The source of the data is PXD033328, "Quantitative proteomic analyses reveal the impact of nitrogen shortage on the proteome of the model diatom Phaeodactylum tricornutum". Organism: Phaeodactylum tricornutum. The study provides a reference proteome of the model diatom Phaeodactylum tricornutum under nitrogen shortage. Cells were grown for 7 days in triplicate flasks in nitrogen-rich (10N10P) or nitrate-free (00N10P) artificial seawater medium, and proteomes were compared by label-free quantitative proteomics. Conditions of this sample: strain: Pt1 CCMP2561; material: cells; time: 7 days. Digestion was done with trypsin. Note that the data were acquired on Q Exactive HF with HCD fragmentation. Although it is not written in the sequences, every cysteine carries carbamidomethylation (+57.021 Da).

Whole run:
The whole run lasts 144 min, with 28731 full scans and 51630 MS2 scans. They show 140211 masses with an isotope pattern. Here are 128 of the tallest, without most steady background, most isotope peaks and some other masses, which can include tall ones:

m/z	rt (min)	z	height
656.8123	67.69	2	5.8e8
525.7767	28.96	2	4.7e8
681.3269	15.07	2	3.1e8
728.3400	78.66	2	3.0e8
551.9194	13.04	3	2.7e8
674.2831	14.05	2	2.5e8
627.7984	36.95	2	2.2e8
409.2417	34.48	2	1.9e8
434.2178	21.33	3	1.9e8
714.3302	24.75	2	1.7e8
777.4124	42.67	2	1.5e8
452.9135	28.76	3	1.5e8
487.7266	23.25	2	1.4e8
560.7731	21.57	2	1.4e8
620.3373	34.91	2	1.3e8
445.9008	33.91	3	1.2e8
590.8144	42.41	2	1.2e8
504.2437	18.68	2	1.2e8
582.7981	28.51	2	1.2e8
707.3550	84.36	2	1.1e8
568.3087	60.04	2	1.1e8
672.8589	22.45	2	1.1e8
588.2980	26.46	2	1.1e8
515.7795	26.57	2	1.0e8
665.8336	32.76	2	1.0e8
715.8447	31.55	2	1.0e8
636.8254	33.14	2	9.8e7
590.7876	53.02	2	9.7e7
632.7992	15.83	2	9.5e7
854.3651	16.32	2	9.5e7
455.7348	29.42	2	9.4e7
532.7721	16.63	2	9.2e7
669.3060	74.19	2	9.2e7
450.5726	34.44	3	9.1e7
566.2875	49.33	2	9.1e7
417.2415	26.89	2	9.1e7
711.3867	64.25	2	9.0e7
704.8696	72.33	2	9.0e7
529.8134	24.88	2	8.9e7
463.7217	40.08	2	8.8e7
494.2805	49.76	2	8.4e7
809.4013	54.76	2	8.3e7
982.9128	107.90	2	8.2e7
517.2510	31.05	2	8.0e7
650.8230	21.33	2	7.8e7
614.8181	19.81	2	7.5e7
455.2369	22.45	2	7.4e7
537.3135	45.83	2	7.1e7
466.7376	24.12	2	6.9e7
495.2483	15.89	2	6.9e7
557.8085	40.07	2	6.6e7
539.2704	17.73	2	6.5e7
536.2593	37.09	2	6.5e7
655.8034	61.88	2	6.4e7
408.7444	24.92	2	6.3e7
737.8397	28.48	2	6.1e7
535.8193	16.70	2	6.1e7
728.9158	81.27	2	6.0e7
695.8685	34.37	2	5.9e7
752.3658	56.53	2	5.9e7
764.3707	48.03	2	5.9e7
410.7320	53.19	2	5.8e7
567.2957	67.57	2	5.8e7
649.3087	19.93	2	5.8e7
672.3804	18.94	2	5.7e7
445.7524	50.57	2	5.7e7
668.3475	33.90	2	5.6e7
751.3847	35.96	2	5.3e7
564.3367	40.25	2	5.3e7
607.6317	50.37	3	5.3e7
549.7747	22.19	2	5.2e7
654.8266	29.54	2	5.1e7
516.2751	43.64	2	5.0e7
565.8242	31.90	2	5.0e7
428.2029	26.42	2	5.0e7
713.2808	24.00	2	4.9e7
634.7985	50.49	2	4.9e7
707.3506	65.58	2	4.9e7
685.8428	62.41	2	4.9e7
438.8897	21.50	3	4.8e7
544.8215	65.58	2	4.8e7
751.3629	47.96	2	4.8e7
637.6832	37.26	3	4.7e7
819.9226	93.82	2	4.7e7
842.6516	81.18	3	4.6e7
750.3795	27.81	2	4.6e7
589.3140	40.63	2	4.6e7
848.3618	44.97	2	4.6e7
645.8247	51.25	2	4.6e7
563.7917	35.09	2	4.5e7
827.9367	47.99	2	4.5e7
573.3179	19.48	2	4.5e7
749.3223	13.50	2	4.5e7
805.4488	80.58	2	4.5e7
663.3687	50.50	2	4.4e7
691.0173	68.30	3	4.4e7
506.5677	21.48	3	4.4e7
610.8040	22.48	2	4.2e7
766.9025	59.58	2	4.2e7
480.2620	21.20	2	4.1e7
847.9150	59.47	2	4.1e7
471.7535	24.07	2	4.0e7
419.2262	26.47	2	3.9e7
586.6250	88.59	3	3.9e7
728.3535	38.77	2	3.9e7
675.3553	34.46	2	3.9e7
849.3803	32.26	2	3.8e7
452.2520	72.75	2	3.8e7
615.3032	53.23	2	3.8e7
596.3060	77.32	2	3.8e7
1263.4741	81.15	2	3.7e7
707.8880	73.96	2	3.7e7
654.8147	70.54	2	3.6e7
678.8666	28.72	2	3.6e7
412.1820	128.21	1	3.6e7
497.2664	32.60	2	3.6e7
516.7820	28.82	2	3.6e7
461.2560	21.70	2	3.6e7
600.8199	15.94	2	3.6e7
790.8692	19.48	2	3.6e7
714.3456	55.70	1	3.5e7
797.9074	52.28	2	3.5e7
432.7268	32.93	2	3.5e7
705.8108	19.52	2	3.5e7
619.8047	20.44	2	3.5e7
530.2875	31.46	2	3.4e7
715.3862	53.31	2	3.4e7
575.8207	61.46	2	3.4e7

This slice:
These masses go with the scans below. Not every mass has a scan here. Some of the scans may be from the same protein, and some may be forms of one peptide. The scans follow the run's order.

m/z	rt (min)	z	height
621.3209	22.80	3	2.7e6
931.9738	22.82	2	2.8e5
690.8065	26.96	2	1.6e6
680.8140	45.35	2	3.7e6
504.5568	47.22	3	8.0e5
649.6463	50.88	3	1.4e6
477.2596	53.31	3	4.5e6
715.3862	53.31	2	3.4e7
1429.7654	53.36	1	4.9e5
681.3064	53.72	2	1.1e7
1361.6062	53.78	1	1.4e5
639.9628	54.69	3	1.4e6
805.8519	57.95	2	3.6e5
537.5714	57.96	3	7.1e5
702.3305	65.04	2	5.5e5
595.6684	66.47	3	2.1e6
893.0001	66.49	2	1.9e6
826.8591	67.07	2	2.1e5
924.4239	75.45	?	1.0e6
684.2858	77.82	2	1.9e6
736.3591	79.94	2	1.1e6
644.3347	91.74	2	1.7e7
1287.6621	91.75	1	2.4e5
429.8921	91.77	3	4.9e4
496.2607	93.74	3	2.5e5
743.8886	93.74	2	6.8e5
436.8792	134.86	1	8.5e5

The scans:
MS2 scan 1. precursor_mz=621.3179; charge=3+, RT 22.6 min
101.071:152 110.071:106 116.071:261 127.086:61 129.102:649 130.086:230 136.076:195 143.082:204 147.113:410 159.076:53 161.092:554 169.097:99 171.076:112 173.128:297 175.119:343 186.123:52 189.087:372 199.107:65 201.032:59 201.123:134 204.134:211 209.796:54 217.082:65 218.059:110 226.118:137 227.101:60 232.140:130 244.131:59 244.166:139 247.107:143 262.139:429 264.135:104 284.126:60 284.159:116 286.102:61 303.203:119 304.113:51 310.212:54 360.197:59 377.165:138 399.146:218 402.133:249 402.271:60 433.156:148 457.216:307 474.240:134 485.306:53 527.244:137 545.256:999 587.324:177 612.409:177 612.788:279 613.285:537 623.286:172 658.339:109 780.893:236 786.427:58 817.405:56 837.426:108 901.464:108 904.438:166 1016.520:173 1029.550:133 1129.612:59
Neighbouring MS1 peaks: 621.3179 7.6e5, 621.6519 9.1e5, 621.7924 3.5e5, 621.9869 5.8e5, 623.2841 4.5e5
Putative peptide: TSISSEEVKDKIPADDK (99%)
Assigned peaks:
y1 147.113
y2 262.139
y3 377.165
y5 545.256
y6 658.339
y7 786.427
y8 901.464
y9 1029.550
y14++ 780.893
y15++ 837.426
b2 189.087
y1-H2O 129.102
y1-NH3 130.086
y2-H2O 244.131
y5-H2O 527.244
b2-H2O 171.076
b3-H2O 284.159
a2 161.092
PAD internal 284.126
SSE-H2O internal 286.102
SSE internal 304.113
SSEE internal 433.156
KDKI internal 485.306

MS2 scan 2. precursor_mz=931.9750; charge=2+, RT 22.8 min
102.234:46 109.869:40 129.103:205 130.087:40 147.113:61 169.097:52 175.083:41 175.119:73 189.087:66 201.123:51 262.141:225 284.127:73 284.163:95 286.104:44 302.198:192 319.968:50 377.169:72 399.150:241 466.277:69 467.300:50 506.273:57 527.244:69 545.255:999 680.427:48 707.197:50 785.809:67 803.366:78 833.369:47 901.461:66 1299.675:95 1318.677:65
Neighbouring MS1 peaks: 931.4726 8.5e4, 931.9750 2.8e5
Putative peptide: TSISSEEVKDKIPADDK isolated at M+1 (90%)
Assigned peaks:
y1 147.113
y2 262.141
y3 377.169
y5 545.255
y8 901.461
b2 189.087
y1-H2O 129.103
y1-NH3 130.087
y5-H2O 527.244
y9-H2O++ 506.273
b3-H2O 284.163
b12-H2O 1299.675
PA internal 169.097
SI internal 201.123
PAD internal 284.127
PADD internal 399.150

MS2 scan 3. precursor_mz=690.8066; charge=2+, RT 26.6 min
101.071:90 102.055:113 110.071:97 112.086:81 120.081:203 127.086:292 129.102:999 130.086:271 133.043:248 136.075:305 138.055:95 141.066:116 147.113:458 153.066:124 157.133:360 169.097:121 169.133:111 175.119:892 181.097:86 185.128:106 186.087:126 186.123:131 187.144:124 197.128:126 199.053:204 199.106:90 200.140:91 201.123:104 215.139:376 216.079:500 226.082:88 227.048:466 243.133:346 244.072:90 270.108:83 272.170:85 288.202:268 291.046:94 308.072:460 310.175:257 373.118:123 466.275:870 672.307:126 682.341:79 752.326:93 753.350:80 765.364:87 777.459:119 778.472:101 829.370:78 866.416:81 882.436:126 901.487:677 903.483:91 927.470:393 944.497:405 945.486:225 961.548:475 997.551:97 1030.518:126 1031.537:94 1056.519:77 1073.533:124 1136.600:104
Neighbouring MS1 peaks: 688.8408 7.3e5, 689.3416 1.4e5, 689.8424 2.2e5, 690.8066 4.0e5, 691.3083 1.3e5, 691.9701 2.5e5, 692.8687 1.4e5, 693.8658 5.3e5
Putative peptide: CM(+15.99)EPCEK(+43.01)VLR (40%)
Assigned peaks:
y1 175.119
y2 288.202
y7 944.497
y8 1073.533
b2 308.072
y7-NH3 927.470
y8-NH3 1056.519
b2-CH4SO 244.072
b3-CH4SO 373.118
a1 133.043
E immonium 102.055
R-NH3 immonium 112.086

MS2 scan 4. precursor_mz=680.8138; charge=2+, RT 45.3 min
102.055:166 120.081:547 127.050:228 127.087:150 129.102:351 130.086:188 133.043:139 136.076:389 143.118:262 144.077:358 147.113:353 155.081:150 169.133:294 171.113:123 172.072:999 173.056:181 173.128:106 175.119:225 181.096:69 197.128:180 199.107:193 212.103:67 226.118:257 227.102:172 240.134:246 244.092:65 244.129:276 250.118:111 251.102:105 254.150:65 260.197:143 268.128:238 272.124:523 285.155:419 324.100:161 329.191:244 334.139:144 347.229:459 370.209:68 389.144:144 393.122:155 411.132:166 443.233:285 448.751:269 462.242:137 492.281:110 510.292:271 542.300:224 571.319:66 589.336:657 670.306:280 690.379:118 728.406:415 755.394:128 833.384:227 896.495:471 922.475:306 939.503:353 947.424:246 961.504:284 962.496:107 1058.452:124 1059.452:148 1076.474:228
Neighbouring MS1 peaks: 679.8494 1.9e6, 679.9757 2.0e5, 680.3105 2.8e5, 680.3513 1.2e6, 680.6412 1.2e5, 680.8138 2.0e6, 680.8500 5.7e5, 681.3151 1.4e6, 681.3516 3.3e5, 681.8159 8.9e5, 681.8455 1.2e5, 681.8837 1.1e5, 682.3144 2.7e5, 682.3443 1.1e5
Putative peptide: NGLENYCYSLK (99%)
Assigned peaks:
y1 147.113
y2 260.197
y3 347.229
y4 510.292
y6 833.384
y7 947.424
y8 1076.474
b2 172.072
b3 285.155
y1-H2O 129.102
y1-NH3 130.086
y4-H2O 492.281
y8-H2O 1058.452
y8-NH3 1059.452
b3-NH3 268.128
a2 144.077
CYS-H2O internal 393.122
CYS internal 411.132
E immonium 102.055
C(cam) immonium 133.043
Y immonium 136.076

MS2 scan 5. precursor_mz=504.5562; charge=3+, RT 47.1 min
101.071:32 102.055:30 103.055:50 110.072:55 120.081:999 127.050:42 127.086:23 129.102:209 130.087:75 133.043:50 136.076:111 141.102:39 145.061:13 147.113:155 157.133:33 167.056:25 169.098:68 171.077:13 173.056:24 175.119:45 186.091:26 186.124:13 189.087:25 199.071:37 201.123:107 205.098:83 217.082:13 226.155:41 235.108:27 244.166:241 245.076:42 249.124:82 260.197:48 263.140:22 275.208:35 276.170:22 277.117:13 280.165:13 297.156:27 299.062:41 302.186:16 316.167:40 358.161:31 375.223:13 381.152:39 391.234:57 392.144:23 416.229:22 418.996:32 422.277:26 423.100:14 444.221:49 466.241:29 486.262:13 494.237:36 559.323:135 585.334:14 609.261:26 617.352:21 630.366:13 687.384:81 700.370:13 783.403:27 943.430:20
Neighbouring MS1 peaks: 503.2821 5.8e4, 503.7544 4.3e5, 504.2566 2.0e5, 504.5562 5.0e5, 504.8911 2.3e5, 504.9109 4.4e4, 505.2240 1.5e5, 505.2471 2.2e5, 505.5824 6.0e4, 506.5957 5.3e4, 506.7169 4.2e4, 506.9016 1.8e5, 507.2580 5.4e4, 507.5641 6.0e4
Putative peptide: FEDLCM(+15.99)DYFKK (99%)
Assigned peaks:
y1 147.113
y2 275.208
y3 422.277
y4 585.334
y5 700.370
b2 277.117
b3 392.144
y1-H2O 129.102
y1-NH3 130.087
y6-CH4SO 783.403
y7-CH4SO 943.430
y9-H2O++ 609.261
a2 249.124
ED-CO internal 217.082
ED internal 245.076
FK internal 276.170
EDL internal 358.161
CM(+15.99)D internal 423.100
E immonium 102.055
F immonium 120.081
C(cam) immonium 133.043
Y immonium 136.076

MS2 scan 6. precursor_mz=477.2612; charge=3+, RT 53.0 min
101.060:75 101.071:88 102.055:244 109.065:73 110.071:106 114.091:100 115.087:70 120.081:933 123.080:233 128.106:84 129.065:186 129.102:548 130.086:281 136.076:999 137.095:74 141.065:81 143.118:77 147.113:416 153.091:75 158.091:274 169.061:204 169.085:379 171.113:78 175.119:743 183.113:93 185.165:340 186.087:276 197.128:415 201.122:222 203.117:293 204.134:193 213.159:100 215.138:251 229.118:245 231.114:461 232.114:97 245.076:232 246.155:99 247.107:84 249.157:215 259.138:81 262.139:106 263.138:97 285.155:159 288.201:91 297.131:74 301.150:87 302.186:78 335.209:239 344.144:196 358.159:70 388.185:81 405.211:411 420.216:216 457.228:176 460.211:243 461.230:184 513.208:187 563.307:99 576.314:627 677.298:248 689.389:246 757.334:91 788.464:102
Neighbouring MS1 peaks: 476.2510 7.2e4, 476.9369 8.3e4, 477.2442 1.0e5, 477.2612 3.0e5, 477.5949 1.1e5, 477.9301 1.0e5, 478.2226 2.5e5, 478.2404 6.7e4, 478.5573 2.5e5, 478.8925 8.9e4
Putative peptide: GQVDEIVLVGGSTR (99%)
Assigned peaks:
y1 175.119
y4 420.216
y6 576.314
y7 689.389
y8 788.464
b2 186.087
b3 285.155
y2-NH3 259.138
y5-NH3 460.211
b2-NH3 169.061
a2 158.091
VGGS internal 301.150
VDE internal 344.144
DEI internal 358.159
VDEI internal 457.228
Q immonium 101.071
E immonium 102.055

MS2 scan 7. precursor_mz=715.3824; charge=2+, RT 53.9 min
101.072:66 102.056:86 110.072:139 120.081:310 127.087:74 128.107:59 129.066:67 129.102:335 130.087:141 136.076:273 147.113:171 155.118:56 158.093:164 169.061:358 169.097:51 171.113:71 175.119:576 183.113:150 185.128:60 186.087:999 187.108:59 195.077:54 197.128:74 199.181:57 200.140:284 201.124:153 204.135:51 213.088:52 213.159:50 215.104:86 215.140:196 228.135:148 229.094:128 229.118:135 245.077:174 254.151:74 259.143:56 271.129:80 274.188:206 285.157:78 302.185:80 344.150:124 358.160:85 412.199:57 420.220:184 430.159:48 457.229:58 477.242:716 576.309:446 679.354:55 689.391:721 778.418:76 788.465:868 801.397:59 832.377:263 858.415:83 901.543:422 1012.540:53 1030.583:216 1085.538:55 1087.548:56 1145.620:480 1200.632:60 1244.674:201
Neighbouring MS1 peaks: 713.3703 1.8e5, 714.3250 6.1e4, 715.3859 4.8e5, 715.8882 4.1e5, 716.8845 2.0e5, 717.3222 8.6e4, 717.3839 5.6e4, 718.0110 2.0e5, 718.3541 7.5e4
The same neutral mass as scan 6, at another charge. The peaks in common include scan 6's b2, b3, y1, y4, y6, y7 and y8.
Putative peptide: GQVDEIVLVGGSTR (99%)
Assigned peaks:
y1 175.119
y4 420.220
y5 477.242
y6 576.309
y7 689.391
y8 788.465
y9 901.543
y10 1030.583
y11 1145.620
y12 1244.674
b2 186.087
b3 285.157
y2-NH3 259.143
b2-NH3 169.061
a2 158.093
VD-CO internal 187.108
QV-CO internal 200.140
IV internal 213.159
VD internal 215.104
QV internal 228.135
DE internal 245.077
DEI internal 358.160
VDEI internal 457.229
Q immonium 101.072
E immonium 102.056

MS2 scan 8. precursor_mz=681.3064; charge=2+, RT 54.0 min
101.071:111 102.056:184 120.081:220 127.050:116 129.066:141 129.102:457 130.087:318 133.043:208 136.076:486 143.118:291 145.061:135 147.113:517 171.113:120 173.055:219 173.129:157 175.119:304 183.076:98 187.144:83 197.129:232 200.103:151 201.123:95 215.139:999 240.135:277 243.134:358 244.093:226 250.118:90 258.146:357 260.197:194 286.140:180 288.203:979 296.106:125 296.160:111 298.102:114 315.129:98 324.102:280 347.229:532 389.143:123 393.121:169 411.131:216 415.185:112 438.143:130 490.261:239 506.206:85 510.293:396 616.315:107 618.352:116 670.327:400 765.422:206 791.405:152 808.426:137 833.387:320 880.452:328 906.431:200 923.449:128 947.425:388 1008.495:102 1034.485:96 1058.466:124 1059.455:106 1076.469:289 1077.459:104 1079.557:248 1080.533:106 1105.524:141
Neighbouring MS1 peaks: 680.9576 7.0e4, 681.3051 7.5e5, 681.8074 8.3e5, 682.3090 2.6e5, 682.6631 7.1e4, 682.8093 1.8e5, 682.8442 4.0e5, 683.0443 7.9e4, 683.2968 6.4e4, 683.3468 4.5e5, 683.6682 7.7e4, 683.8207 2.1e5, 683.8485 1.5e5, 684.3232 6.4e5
Compared with scan 4, this peptide measures about 0.99 Da heavier. The peaks in common include scan 4's y1, y2, y3, y4, y6, y7 and y8. Shifted by that mass: that scan's b2 to 173.055, b3 to 286.140.
Putative peptide: N(+0.98)GLENYCYSLK (98%)
Assigned peaks:
y1 147.113
y2 260.197
y3 347.229
y4 510.293
y5 670.327
y6 833.387
y7 947.425
y8 1076.469
b2 173.055
b3 286.140
b4 415.185
y1-H2O 129.102
y1-NH3 130.087
y8-H2O 1058.466
a2 145.061
a3 258.146
CYS-H2O internal 393.121
CYS internal 411.131
NYC internal 438.143
E immonium 102.056
C(cam) immonium 133.043
Y immonium 136.076

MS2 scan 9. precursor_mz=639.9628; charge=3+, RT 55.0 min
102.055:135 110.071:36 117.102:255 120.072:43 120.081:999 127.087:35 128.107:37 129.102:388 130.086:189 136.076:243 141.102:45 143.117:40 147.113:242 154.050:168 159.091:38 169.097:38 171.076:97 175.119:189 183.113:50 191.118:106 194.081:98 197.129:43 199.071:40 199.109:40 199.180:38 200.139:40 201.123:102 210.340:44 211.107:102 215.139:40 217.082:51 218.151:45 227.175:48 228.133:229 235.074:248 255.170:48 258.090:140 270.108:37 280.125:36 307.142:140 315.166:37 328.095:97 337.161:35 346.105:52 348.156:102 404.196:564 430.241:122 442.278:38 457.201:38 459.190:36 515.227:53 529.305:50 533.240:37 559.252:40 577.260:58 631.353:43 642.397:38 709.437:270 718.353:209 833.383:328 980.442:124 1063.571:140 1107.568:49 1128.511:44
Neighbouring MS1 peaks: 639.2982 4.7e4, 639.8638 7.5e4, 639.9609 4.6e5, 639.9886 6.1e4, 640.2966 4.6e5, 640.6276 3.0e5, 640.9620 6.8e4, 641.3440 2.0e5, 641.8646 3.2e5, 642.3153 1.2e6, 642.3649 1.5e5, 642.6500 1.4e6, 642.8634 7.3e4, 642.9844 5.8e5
Putative peptide: VQSM(+15.99)LSEFFN(+0.98)GKEPCK (99%)
Assigned peaks:
y1 147.113
y2 307.142
y3 404.196
y4 533.240
y6 718.353
y7 833.383
y8 980.442
b2 228.133
b3 315.166
y1-H2O 129.102
y1-NH3 130.086
y4-H2O 515.227
b2-NH3 211.107
a2 200.139
LS-H2O internal 183.113
SE-H2O internal 199.071
LS internal 201.123
SE internal 217.082
SM(+15.99) internal 235.074
PC internal 258.090
SM(+15.99)L internal 348.156
E immonium 102.055
F immonium 120.081

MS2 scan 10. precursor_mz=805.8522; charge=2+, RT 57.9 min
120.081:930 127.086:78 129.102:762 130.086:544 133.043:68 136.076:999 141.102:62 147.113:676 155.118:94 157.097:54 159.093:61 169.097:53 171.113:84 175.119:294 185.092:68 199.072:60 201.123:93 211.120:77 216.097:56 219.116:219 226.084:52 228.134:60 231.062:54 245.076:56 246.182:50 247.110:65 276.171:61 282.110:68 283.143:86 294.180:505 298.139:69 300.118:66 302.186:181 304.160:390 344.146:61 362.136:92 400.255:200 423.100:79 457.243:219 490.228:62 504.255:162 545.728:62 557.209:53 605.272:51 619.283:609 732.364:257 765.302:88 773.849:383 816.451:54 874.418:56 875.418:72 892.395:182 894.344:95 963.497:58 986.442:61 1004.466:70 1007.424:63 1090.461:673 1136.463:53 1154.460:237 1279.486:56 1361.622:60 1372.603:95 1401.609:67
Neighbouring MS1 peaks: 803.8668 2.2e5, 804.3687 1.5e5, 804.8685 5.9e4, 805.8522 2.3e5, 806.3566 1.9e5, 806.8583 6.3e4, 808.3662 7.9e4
Putative peptide: ARFEDLCM(+15.99)DYFK (99%)
Assigned peaks:
y1 147.113
y2 294.180
y3 457.243
b4 504.255
b5 619.283
b6 732.364
b7 892.395
b9 1154.460
y1-H2O 129.102
y1-NH3 130.086
y2-H2O 276.171
b2-NH3 211.120
b9-CH4SO 1090.461
parent-CH4SO++ 773.849
ED internal 245.076
CM(+15.99)D internal 423.100
F immonium 120.081
C(cam) immonium 133.043
Y immonium 136.076

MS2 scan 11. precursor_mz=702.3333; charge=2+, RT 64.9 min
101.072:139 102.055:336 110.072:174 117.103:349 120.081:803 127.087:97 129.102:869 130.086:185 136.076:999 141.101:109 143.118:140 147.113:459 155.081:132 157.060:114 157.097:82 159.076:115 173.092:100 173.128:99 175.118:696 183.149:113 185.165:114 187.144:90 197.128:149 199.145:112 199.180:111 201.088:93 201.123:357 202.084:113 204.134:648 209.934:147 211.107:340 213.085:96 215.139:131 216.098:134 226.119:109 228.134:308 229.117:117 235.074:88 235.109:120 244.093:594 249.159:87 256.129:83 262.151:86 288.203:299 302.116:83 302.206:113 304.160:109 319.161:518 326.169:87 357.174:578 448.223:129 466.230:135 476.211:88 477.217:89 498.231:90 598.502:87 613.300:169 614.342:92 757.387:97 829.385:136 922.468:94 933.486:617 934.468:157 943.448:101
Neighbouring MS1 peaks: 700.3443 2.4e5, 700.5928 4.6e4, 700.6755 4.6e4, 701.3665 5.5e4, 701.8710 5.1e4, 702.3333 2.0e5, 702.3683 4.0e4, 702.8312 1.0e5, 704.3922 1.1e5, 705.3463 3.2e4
Against scan 9, this peptide measures about 514.21 Da lighter. The peaks in common include scan 9's b2 and y1. Shifted by that mass: scan 9's y6 to 204.134 (y2 here), y7 to 319.161 (y3 here), y8 to 466.230 (y4 here).
Putative peptide: VQSM(+15.99)LSEFFN(+0.98)GK (99%)
Assigned peaks:
y1 147.113
y2 204.134
y3 319.161
y4 466.230
y5 613.300
b2 228.134
y1-H2O 129.102
y1-NH3 130.086
y4-H2O 448.223
b2-NH3 211.107
Q immonium 101.072
E immonium 102.055
F immonium 120.081

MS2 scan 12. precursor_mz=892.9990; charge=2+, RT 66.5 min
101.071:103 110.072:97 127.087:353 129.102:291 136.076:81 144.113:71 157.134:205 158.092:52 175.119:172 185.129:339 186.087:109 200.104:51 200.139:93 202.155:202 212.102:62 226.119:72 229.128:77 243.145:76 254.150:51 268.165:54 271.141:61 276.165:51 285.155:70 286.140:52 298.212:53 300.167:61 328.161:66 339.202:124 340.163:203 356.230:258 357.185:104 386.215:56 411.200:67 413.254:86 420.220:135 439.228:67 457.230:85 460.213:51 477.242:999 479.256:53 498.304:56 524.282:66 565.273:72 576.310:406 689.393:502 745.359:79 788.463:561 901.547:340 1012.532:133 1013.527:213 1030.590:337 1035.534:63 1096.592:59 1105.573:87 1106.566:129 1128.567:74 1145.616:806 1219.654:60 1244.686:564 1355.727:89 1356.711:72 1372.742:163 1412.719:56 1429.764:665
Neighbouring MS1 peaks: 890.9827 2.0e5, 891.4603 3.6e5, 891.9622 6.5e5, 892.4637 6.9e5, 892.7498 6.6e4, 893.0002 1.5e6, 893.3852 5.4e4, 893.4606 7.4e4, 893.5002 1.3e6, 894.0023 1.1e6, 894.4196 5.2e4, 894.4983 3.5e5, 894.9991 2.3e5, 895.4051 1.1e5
Compared with scan 6, this peptide measures about 355.22 Da heavier. Recurring here: that scan's y1, y4, y6, y7 and y8.
Putative peptide: IAK(+43.01)GQVDEIVLVGGSTR (90%)
Assigned peaks:
y1 175.119
y2 276.165
y4 420.220
y5 477.242
y6 576.310
y7 689.393
y8 788.463
y9 901.547
y10 1030.590
y11 1145.616
y12 1244.686
y13 1372.742
y14 1429.764
b2 185.129
b3 356.230
b4 413.254
b10 1096.592
y1-NH3 158.092
y5-NH3 460.213
y13-NH3 1355.727
b3-NH3 339.202
b5-NH3 524.282
a2 157.134
GQ internal 186.087
K(+43.01)G internal 229.128
AK(+43.01) internal 243.145
GQV internal 285.155
AK(+43.01)G internal 300.167
K(+43.01)GQ internal 357.185
VDEI internal 457.230
Q immonium 101.071

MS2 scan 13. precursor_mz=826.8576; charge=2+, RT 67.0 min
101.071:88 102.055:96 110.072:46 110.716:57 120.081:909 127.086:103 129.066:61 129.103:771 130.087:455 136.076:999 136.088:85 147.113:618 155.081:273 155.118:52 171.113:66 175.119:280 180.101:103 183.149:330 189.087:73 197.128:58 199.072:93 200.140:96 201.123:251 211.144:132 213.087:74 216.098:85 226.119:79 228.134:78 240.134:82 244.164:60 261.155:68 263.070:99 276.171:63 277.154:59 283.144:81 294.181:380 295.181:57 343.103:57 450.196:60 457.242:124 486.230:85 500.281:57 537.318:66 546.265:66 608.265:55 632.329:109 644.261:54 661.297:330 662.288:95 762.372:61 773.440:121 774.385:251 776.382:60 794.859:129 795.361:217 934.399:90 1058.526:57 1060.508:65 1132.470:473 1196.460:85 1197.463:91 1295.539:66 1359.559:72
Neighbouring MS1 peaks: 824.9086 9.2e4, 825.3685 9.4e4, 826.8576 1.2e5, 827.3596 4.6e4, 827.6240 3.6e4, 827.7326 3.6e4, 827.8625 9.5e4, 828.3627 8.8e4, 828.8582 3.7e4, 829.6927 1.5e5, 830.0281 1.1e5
Relative to scan 10, this peptide measures about 42.01 Da heavier. Recurring here: that scan's y1, y2 and y3. Moved by the same mass: that scan's b4 to 546.265, b5 to 661.297, b6 to 774.385, b7 to 934.399, b9 to 1196.460.
Putative peptide: (+42.01)-ARFEDLCM(+15.99)DYFK (80%)
Assigned peaks:
y1 147.113
y2 294.181
y3 457.242
b4 546.265
b5 661.297
b6 774.385
b7 934.399
b9 1196.460
b10 1359.559
y1-H2O 129.103
y1-NH3 130.087
y2-H2O 276.171
y2-NH3 277.154
b5-NH3 644.261
b9-CH4SO 1132.470
b10-CH4SO 1295.539
parent-CH4SO++ 794.859
M(+15.99)D internal 263.070
E immonium 102.055
F immonium 120.081
Y immonium 136.076
parent-CH4SO++ isotope 795.361
b9 isotope 1197.463

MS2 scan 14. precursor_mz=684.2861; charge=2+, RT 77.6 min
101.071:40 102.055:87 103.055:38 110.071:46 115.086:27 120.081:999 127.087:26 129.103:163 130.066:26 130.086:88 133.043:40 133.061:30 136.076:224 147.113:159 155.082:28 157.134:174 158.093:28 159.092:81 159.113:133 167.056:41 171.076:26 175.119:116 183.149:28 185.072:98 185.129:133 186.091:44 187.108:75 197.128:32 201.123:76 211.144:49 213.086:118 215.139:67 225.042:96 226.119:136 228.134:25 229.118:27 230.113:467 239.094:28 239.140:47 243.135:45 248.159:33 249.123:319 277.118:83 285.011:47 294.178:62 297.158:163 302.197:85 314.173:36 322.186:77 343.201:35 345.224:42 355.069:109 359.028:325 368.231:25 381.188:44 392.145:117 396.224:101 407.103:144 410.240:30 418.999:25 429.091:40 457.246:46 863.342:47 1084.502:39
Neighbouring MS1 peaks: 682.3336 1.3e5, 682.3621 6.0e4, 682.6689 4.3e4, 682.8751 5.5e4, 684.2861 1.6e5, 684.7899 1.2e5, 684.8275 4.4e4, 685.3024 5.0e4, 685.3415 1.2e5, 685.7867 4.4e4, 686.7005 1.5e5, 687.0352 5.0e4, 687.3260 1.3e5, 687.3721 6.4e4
Relative to scan 5, this peptide measures about 144.09 Da lighter. Recurring here: that scan's b2, b3 and y1.
Putative peptide: FEDLCMDYFK (99%)
Assigned peaks:
y1 147.113
y2 294.178
y3 457.246
y6 863.342
b2 277.118
b3 392.145
y1-H2O 129.103
y1-NH3 130.086
a2 249.123
CMD internal 407.103
E immonium 102.055
F immonium 120.081
C(cam) immonium 133.043
Y immonium 136.076

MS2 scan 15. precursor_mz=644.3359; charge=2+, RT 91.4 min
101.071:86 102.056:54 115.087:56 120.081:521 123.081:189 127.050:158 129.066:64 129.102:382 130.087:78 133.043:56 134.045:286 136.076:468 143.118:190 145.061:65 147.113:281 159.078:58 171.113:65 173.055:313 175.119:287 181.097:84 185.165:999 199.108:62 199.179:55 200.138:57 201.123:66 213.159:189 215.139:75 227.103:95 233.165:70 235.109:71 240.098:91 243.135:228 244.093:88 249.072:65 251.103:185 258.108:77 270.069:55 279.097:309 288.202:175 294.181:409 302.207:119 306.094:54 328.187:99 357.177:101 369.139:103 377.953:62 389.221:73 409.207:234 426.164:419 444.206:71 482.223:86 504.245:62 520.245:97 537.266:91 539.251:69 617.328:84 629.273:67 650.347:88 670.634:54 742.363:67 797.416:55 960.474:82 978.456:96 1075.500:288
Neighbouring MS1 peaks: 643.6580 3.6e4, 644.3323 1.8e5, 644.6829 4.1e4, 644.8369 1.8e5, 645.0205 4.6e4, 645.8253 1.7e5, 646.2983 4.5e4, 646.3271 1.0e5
Putative peptide: LVDYFLQDFK (99%)
Assigned peaks:
y1 147.113
y2 294.181
y3 409.207
y4 537.266
y5 650.347
y6 797.416
y7 960.474
y8 1075.500
b2 213.159
b3 328.187
y1-H2O 129.102
y1-NH3 130.087
y4-NH3 520.245
a2 185.165
QD internal 244.093
DY-CO internal 251.103
DY internal 279.097
LQD internal 357.177
DYF internal 426.164
FLQD internal 504.245
DYFL internal 539.251
Q immonium 101.071
F immonium 120.081
Y immonium 136.076

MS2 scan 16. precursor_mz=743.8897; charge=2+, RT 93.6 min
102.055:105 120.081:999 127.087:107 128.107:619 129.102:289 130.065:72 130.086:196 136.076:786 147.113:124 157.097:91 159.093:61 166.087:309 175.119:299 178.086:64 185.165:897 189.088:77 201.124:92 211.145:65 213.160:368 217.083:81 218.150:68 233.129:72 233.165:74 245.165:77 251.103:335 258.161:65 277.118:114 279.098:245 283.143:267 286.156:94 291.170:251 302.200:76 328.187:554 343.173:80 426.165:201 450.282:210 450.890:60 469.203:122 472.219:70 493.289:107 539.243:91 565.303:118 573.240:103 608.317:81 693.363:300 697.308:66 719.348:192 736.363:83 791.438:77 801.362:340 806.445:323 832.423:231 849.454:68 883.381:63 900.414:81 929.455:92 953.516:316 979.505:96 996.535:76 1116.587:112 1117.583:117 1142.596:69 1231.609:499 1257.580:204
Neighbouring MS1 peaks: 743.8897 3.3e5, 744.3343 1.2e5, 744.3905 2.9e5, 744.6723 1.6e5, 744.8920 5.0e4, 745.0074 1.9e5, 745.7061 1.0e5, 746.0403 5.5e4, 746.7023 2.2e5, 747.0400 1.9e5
Relative to scan 15, this peptide measures about 199.11 Da heavier. Recurring here: that scan's b2 and b3. Moved by the same mass: scan 15's y2 to 493.289 (y3 here), y3 to 608.317 (y4 here), y5 to 849.454 (y6 here), y6 to 996.535 (y7 here).
Putative peptide: LVDYFLQDFK(+43.01)R (85%)
Assigned peaks:
y1 175.119
y3 493.289
y4 608.317
y6 849.454
y7 996.535
b2 213.160
b3 328.187
y5-NH3 719.348
y6-NH3 832.423
y7-NH3 979.505
y9-NH3 1257.580
a2 185.165
DYF internal 426.165
F immonium 120.081
Y immonium 136.076

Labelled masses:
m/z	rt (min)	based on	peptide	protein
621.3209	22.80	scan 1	TSISSEEVKDKIPADDK	HSP70A
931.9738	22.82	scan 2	TSISSEEVKDKIPADDK isolated at M+1	HSP70A
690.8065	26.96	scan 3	CM(+15.99)EPCEK(+43.01)VLR (only a guess)	HSP70A, if the peptide is right
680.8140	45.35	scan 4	NGLENYCYSLK	HSP70A
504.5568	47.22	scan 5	FEDLCM(+15.99)DYFKK	HSP70A
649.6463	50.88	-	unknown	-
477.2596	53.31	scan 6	GQVDEIVLVGGSTR	HSP70A
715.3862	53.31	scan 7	GQVDEIVLVGGSTR	HSP70A
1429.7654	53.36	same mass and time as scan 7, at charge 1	GQVDEIVLVGGSTR	HSP70A
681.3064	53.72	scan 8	N(+0.98)GLENYCYSLK	HSP70A
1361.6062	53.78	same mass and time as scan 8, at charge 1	N(+0.98)GLENYCYSLK	HSP70A
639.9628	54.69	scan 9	VQSM(+15.99)LSEFFN(+0.98)GKEPCK	HSP70A
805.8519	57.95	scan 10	ARFEDLCM(+15.99)DYFK	HSP70A
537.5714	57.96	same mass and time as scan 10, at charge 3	ARFEDLCM(+15.99)DYFK	HSP70A
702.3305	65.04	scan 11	VQSM(+15.99)LSEFFN(+0.98)GK	HSP70A
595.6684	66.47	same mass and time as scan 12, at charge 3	IAK(+43.01)GQVDEIVLVGGSTR	HSP70A
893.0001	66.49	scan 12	IAK(+43.01)GQVDEIVLVGGSTR	HSP70A
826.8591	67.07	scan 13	(+42.01)-ARFEDLCM(+15.99)DYFK (uncertain)	HSP70A, if the peptide is right
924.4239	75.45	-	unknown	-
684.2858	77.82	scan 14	FEDLCMDYFK	HSP70A
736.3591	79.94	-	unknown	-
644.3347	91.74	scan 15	LVDYFLQDFK	HSP70A
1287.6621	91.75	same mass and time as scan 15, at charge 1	LVDYFLQDFK	HSP70A
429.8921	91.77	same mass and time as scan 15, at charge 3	LVDYFLQDFK	HSP70A
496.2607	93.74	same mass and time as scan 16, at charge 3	LVDYFLQDFK(+43.01)R	HSP70A
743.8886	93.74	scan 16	LVDYFLQDFK(+43.01)R	HSP70A
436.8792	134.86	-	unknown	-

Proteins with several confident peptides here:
- Scans 1, 2, 4, 5, 6, 7, 8, 9, 10, 11, 12, 14, 15 and 16: 11 peptides of Protein heat shock protein Hsp70 (HSP70A, B7FQ84). These scans cover residues 238-248, 301-313, 327-343, 347-362 and 542-569 of its 653 residues. Scans 3 and 13 may belong here too.